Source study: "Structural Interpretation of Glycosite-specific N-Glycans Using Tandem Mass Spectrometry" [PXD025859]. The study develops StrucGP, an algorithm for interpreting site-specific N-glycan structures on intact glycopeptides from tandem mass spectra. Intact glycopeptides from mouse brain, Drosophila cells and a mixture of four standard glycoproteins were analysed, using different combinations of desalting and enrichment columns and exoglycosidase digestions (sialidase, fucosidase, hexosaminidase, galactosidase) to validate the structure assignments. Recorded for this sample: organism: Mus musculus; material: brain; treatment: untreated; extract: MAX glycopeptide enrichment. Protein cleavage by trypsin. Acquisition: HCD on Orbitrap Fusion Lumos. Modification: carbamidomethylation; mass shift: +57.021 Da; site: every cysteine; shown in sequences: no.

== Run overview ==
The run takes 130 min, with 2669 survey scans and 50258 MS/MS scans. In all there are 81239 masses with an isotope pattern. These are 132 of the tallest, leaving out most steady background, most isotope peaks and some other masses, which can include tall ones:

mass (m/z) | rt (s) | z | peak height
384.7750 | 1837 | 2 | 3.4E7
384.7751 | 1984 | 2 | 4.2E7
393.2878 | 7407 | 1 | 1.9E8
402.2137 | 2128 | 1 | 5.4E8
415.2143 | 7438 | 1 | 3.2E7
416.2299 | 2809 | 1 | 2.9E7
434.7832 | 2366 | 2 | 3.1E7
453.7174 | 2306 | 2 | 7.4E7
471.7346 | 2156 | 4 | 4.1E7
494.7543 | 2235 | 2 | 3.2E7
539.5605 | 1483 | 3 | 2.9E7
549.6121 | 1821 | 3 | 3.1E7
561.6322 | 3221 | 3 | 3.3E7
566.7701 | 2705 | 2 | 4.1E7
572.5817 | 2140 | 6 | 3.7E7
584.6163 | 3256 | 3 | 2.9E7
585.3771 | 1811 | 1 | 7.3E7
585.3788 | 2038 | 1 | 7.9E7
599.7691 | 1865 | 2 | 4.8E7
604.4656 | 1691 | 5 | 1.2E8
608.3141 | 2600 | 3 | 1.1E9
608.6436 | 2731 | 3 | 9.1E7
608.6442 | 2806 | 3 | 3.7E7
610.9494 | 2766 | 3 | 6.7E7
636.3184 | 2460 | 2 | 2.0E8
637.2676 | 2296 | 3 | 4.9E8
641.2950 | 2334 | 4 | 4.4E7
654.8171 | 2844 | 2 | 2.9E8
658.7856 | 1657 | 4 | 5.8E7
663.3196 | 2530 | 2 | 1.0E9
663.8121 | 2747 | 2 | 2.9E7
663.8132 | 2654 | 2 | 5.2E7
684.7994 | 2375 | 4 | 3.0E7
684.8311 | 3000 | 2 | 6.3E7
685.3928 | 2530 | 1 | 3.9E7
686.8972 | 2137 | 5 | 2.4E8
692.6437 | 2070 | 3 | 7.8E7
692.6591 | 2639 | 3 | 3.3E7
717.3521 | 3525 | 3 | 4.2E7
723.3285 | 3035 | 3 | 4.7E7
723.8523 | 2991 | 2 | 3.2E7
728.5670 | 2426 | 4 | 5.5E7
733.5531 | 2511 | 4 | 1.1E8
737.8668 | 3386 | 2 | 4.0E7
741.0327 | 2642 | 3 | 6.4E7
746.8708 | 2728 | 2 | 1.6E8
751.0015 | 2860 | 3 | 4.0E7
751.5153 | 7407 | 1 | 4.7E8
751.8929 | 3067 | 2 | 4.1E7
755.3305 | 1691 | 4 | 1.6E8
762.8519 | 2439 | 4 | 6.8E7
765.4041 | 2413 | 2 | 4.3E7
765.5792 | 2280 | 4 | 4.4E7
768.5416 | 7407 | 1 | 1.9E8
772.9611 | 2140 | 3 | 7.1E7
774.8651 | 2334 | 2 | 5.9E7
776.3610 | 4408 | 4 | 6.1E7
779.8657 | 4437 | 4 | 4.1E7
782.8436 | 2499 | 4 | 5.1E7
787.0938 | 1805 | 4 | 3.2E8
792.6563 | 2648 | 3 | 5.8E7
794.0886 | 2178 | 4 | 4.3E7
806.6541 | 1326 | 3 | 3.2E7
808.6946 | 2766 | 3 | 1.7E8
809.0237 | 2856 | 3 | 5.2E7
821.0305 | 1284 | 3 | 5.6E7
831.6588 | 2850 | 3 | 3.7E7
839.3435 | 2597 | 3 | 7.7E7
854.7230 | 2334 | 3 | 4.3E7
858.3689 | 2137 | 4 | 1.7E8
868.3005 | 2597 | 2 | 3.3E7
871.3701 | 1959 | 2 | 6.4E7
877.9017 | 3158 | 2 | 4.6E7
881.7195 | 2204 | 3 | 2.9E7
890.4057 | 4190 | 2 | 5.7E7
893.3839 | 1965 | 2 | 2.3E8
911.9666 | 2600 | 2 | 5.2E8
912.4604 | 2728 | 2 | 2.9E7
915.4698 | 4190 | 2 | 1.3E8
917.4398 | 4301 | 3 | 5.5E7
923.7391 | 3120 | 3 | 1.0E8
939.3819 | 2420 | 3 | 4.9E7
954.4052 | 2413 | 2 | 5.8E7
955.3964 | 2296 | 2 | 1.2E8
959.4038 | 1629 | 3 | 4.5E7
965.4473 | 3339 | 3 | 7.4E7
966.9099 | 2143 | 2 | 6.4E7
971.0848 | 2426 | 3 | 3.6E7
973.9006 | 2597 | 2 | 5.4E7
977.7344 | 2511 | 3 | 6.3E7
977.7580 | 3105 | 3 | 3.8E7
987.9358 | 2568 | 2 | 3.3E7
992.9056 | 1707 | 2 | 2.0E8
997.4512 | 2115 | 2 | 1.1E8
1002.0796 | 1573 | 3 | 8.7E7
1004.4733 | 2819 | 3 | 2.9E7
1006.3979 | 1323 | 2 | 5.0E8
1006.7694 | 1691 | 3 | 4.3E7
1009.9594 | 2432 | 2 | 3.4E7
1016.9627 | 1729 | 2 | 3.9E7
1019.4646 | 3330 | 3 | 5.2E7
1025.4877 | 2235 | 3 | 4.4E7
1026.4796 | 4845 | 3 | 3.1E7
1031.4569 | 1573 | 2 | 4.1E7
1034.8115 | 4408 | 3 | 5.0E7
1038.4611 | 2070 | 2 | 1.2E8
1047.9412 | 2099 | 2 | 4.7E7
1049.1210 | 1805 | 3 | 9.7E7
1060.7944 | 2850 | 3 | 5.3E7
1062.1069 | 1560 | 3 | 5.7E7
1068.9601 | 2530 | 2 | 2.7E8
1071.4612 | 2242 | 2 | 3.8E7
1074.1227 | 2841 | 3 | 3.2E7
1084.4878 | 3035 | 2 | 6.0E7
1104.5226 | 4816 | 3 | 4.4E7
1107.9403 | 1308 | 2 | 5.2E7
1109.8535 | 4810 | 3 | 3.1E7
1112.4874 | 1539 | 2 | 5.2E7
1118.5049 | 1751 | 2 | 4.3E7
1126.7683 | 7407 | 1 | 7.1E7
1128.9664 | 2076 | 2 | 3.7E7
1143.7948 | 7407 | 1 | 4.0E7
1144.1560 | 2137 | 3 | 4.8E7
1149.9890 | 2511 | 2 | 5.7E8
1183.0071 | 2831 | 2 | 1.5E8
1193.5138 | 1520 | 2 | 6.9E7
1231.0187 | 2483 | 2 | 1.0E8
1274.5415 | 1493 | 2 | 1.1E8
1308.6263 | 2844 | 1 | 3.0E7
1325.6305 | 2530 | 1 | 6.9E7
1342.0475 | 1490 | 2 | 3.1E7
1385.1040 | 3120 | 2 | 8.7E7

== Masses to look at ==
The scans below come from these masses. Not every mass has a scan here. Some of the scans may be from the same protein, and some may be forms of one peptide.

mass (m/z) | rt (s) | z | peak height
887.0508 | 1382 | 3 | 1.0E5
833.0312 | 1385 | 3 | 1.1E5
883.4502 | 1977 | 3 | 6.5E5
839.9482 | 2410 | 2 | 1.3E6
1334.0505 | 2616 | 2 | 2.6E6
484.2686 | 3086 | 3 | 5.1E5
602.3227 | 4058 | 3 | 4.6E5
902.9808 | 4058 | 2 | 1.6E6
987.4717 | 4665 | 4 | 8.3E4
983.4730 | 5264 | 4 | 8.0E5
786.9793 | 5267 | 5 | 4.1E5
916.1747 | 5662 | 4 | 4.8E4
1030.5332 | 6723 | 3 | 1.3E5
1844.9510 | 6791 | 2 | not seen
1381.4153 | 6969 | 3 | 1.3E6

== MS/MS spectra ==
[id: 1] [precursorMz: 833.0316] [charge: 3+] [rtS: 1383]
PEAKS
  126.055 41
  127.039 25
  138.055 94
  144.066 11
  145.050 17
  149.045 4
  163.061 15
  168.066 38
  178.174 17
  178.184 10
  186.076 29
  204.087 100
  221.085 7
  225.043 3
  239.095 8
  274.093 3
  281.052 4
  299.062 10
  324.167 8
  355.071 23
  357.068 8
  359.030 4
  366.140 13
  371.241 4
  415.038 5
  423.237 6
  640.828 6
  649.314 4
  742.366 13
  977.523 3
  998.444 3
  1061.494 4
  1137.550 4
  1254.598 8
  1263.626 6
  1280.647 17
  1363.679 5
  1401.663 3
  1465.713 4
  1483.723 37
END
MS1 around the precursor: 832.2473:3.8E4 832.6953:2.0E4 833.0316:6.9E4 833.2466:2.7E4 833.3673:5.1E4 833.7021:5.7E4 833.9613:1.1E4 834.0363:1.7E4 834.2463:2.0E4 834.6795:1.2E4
Candidates, best first:
1. VSHVLN[Glycan:HexNAc2Hex5]DTHMK (fairly confident)
Source protein: Plexin-C1 (Plxnc1, Q9QZC2)
Assignments:
* 138.055 = oxonium HexNAc fragment
* 144.066 = oxonium HexNAc fragment
* 168.066 = oxonium HexNAc-2H2O
* 186.076 = oxonium HexNAc-H2O
* 204.087 = oxonium HexNAc
* 324.167 = b3
* 366.140 = oxonium HexHexNAc
* 423.237 = b4
* 640.828 = Y0 2+
* 742.366 = Y1 2+
* 1280.647 = Y0
* 1483.723 = Y1

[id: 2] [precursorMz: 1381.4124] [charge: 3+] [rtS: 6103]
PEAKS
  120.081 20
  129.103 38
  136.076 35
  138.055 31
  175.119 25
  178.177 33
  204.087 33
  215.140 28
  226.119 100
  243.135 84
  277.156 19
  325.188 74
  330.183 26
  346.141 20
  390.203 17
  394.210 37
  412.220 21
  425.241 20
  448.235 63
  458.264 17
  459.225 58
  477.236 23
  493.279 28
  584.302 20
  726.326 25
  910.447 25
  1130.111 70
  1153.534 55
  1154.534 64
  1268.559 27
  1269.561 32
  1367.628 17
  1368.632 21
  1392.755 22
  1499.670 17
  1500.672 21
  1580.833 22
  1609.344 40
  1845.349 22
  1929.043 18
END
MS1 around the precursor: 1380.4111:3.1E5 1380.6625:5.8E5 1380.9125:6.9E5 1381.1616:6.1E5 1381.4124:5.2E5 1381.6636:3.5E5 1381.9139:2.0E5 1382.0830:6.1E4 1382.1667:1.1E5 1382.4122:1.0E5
Candidates, best first:
1. TGKPLSVELGPGIMGAIFDGIQRPLSDISSQTQSIYIPR (tentative)
Source protein: V-type proton ATPase catalytic subunit A (Atp6v1a, P50516), if the peptide is right
Assignments:
* 120.081 = Imm-F
* 136.076 = Imm-Y
* 175.119 = y1
* 1130.111 = y20 2+
* 1392.755 = y12
* 1580.833 = y29 2+
* 1609.344 = y30 2+

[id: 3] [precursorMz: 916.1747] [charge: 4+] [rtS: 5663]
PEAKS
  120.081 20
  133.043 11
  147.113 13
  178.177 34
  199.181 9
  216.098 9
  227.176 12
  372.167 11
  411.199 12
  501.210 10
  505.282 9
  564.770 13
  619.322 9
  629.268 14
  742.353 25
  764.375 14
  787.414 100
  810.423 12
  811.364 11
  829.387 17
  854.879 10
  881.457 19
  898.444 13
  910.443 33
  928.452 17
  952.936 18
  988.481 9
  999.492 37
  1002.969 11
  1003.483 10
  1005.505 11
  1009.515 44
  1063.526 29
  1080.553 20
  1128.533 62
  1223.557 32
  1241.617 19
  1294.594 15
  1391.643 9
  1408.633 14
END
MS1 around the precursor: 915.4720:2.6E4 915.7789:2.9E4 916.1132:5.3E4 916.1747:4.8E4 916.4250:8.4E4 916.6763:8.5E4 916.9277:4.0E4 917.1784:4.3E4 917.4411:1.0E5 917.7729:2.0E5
Candidates, best first:
1. DEDKESTFGYVHGVSGPVVTACDMAGAAMYELVR (tentative)
Source protein: V-type proton ATPase catalytic subunit A (Atp6v1a, P50516), if the peptide is right
Assignments:
* 120.081 = Imm-F
* 133.043 = Imm-C(cam)
* 810.423 = y6
* 854.879 = b16 2+
* 881.457 = y7
* 952.936 = b18 2+
* 1009.515 = y9
* 1063.526 = y10-NH3
* 1080.553 = y10

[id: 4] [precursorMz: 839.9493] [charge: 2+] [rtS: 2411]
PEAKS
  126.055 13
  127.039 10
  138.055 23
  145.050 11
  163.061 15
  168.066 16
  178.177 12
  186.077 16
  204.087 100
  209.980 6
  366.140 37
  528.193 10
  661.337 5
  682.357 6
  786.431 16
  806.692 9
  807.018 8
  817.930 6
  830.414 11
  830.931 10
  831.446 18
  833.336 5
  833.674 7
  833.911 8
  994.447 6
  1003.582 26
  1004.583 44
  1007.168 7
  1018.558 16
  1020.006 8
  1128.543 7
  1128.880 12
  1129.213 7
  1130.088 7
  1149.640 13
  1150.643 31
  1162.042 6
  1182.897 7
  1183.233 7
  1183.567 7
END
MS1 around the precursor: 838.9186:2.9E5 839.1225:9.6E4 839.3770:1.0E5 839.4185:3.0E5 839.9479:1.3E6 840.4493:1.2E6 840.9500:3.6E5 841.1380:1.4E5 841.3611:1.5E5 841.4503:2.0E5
Candidates, best first:
1. TTICGKGLSATVTGGQK (tentative)
Source protein: Myelin proteolipid protein (Plp1, P60202), if the peptide is right
Assignments:
* 661.337 = b6
* 682.357 = y14 2+
* 830.931 = precursor-H2O 2+
* 831.446 = b8
* 1018.558 = y11

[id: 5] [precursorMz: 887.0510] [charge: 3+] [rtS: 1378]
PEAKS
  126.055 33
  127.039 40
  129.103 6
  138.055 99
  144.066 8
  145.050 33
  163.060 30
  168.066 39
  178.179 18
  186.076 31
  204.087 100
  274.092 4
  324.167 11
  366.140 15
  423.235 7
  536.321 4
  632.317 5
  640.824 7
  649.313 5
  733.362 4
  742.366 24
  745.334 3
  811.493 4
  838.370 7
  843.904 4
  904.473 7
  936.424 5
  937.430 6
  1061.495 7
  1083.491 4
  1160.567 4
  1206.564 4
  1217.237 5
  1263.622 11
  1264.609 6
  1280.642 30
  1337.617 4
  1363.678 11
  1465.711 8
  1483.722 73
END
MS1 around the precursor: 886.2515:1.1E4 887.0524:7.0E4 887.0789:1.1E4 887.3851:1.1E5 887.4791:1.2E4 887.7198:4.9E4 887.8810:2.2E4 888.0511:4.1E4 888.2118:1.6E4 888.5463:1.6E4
Candidates, best first:
1. VSHVLNDTHMK, glycosylated (about 1378 Da of glycan, composition uncertain) (fairly confident)
Source protein: Plexin-C1 (Plxnc1, Q9QZC2)
Assignments:
* 129.103 = y1-H2O
* 138.055 = oxonium HexNAc fragment
* 144.066 = oxonium HexNAc fragment
* 168.066 = oxonium HexNAc-2H2O
* 186.076 = oxonium HexNAc-H2O
* 204.087 = oxonium HexNAc
* 324.167 = b3
* 366.140 = oxonium HexHexNAc
* 423.235 = b4
* 536.321 = b5
* 640.824 = Y0 2+
* 742.366 = Y1 2+
* 745.334 = y6
* 843.904 = Y2 2+
* 1280.642 = Y0
* 1483.722 = Y1

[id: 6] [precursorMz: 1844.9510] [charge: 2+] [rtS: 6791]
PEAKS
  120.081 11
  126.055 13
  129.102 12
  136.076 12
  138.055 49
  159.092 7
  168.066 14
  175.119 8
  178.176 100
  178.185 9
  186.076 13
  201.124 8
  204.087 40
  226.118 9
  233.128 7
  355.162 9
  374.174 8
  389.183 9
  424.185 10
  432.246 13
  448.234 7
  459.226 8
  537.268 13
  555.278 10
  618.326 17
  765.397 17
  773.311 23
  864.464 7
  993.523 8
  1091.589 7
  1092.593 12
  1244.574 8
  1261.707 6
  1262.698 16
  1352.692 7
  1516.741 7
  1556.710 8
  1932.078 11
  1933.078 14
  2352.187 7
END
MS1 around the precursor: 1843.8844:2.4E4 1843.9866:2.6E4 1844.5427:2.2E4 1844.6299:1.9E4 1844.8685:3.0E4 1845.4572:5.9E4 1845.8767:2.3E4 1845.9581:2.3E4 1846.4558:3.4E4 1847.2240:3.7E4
Candidates, best first:
1. EGSVSIVGAVSPPGGDFSDPVTSATLGIVQVFWGLDK (tentative)
Source protein: V-type proton ATPase catalytic subunit A (Atp6v1a, P50516), if the peptide is right
Assignments:
* 120.081 = Imm-F
* 129.102 = y1-H2O
* 159.092 = Imm-W
* 355.162 = b4-H2O
* 432.246 = y4
* 555.278 = b6-H2O
* 618.326 = y5
* 765.397 = y6
* 864.464 = y7
* 1091.589 = y9
* 1261.707 = y11

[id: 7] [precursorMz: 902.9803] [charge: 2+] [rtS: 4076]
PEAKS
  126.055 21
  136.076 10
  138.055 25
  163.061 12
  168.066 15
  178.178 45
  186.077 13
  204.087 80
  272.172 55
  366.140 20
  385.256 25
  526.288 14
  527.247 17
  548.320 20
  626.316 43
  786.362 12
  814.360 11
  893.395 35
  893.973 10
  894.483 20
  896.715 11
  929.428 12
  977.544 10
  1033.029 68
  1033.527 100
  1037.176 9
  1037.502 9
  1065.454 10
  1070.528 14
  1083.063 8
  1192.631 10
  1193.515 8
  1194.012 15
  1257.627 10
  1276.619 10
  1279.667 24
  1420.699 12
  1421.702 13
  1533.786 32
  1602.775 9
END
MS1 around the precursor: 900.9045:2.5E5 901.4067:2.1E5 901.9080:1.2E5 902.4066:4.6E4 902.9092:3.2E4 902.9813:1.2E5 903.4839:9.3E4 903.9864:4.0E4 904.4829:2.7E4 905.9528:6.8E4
Candidates, best first:
1. PLSDISSQTQSIYIPR (fairly confident)
Source protein: V-type proton ATPase catalytic subunit A (Atp6v1a, P50516)
Assignments:
* 136.076 = Imm-Y
* 272.172 = y2
* 385.256 = y3
* 526.288 = b5
* 548.320 = y4
* 893.973 = precursor-H2O 2+
* 977.544 = y8
* 1192.631 = y10
* 1257.627 = b12
* 1279.667 = y11
* 1420.699 = b13
* 1421.702 = b13 isotope
* 1533.786 = b14

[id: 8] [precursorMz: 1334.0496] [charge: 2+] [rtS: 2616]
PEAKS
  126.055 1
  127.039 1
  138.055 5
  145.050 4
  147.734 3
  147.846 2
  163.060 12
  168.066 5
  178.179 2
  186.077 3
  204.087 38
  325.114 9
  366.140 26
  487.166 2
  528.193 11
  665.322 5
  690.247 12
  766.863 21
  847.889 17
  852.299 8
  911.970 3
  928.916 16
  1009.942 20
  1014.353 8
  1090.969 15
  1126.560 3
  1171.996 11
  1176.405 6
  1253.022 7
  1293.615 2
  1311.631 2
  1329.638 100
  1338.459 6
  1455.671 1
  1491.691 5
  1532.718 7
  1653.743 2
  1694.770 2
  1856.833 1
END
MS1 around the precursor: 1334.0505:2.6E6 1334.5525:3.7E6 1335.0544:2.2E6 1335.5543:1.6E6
Candidates, best first: no reliable match

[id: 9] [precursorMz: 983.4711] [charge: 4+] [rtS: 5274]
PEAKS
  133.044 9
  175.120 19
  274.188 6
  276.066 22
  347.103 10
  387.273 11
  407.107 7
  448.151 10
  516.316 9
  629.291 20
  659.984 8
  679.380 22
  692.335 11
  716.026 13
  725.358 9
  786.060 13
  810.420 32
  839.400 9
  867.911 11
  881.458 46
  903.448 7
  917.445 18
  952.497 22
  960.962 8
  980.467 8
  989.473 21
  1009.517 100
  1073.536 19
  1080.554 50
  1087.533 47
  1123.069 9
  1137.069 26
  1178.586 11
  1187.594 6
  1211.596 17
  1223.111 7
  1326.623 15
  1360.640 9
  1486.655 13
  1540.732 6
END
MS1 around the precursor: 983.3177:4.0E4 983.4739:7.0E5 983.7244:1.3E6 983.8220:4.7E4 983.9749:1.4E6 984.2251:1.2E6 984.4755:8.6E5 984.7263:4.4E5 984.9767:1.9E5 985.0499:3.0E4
Candidates, best first:
1. IRDEDKESTFGYVHGVSGPVVTACDMAGAAMYELVR (confident)
Source protein: V-type proton ATPase catalytic subunit A (Atp6v1a, P50516)
Assignments:
* 133.044 = Imm-C(cam)
* 175.120 = y1
* 274.188 = y2
* 276.066 = CD internal
* 347.103 = ACD internal
* 387.273 = y3
* 407.107 = CDM internal
* 448.151 = TACD internal
* 516.316 = y4
* 629.291 = b5
* 659.984 = b18 3+
* 679.380 = y5
* 692.335 = b19 3+
* 725.358 = b20 3+
* 810.420 = y6
* 839.400 = b14 2+
* 867.911 = b15 2+
* 881.458 = y7
* 917.445 = b16 2+
* 952.497 = y8
* 960.962 = b17 2+
* 980.467 = b18-H2O 2+
* 989.473 = b18 2+
* 1009.517 = y9
* 1080.554 = y10
* 1087.533 = b20 2+
* 1137.069 = b21 2+
* 1178.586 = b22-H2O 2+
* 1187.594 = b22 2+
* 1211.596 = y11
* 1223.111 = b23 2+
* 1326.623 = y12
* 1360.640 = b25 2+
* 1486.655 = y13
* 1540.732 = b13

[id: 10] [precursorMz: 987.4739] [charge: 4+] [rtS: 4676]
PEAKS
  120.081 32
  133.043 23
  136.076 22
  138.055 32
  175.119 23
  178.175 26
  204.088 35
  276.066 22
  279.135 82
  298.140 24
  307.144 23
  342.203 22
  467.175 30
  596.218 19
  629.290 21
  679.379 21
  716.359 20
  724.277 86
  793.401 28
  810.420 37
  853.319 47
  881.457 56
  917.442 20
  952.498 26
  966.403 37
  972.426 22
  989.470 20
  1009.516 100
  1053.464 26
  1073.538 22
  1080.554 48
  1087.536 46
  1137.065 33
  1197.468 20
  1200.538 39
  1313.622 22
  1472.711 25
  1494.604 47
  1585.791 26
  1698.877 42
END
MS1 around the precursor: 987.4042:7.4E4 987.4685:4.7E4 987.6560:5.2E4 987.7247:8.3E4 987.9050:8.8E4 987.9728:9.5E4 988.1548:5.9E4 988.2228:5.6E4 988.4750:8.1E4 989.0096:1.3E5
Compared with scan 9, the neutral mass is about 16.01 Da heavier. Recurring here: that scan's b21 2+, y1, y5, y6, y7, y8, y9 and y10.
Candidates, best first:
1. IRDEDKESTFGYVHGVSGPVVTACDM[Oxidation]AGAAMYELVR (fairly confident)
Source protein: V-type proton ATPase catalytic subunit A (Atp6v1a, P50516)
Assignments:
* 120.081 = Imm-F
* 133.043 = Imm-C(cam)
* 136.076 = Imm-Y
* 175.119 = y1
* 629.290 = b5
* 679.379 = y5
* 793.401 = y6-NH3
* 810.420 = y6
* 881.457 = y7
* 917.442 = b16 2+
* 952.498 = y8
* 989.470 = b18 2+
* 1009.516 = y9
* 1080.554 = y10
* 1087.536 = b20 2+
* 1137.065 = b21 2+
Looks chimeric with: LLDPPECGNGFIETGEECDCGTPAECALEGAECCK, 4+, precursor 987.15. Ions: y2 307.144, b3 342.203, y3 467.175, y4 596.218, y6 724.277, y7 853.319, y8 966.403, b10 1053.464, y10 1197.468, b11 1200.538, b12 1313.622, y13 1494.604

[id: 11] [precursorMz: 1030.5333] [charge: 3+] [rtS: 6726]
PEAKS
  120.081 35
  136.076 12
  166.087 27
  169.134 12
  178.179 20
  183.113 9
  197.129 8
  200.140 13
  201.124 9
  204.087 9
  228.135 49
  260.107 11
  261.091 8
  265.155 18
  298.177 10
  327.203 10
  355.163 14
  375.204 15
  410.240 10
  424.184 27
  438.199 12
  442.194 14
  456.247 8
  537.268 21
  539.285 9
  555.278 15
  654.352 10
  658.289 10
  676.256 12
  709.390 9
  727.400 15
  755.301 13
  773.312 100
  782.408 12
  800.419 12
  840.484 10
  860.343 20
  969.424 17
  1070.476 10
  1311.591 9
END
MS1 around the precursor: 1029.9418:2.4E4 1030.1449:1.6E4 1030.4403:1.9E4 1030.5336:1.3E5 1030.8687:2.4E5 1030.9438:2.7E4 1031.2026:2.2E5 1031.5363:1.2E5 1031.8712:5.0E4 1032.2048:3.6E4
Candidates, best first:
1. EGSVSIVGAVSPPGGDFSDPVTSATLGIVQVF (tentative)
Source protein: V-type proton ATPase catalytic subunit A (Atp6v1a, P50516), if the peptide is right
Assignments:
* 120.081 = Imm-F
* 166.087 = y1
* 228.135 = VGA internal
* 265.155 = y2
* 298.177 = PVT internal
* 327.203 = VQV internal
* 355.163 = b4-H2O
* 375.204 = y3-H2O
* 424.184 = PPGGD internal
* 442.194 = b5-H2O
* 456.247 = PVTSA internal
* 555.278 = b6-H2O
* 654.352 = b7-H2O
* 782.408 = b9-H2O
* 800.419 = b9

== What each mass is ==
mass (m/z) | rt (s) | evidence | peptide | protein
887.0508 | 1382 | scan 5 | VSHVLNDTHMK plus an N-glycan near 1378 Da; its composition is open | Plxnc1
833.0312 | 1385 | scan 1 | VSHVLN[Glycan:HexNAc2Hex5]DTHMK | Plxnc1
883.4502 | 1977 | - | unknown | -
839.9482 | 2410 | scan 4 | TTICGKGLSATVTGGQK (uncertain) | Plp1, if the peptide is right
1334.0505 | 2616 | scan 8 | unknown | -
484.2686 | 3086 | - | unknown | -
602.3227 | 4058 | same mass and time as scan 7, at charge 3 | PLSDISSQTQSIYIPR | Atp6v1a
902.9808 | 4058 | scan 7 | PLSDISSQTQSIYIPR | Atp6v1a
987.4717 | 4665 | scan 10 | IRDEDKESTFGYVHGVSGPVVTACDM[Oxidation]AGAAMYELVR | Atp6v1a
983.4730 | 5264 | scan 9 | IRDEDKESTFGYVHGVSGPVVTACDMAGAAMYELVR | Atp6v1a
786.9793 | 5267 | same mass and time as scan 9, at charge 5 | IRDEDKESTFGYVHGVSGPVVTACDMAGAAMYELVR | Atp6v1a
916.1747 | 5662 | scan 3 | DEDKESTFGYVHGVSGPVVTACDMAGAAMYELVR (uncertain) | Atp6v1a, if the peptide is right
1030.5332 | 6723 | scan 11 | EGSVSIVGAVSPPGGDFSDPVTSATLGIVQVF (uncertain) | Atp6v1a, if the peptide is right
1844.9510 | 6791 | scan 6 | EGSVSIVGAVSPPGGDFSDPVTSATLGIVQVFWGLDK (uncertain) | Atp6v1a, if the peptide is right
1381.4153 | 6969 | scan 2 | TGKPLSVELGPGIMGAIFDGIQRPLSDISSQTQSIYIPR (uncertain) | Atp6v1a, if the peptide is right

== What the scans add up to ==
- Scans 7, 9 and 10: 2 peptides of V-type proton ATPase catalytic subunit A (Atp6v1a, P50516). These scans cover residues 9-44 and 105-120 of its 617 residues. Scans 2, 3, 6 and 11 may belong here too.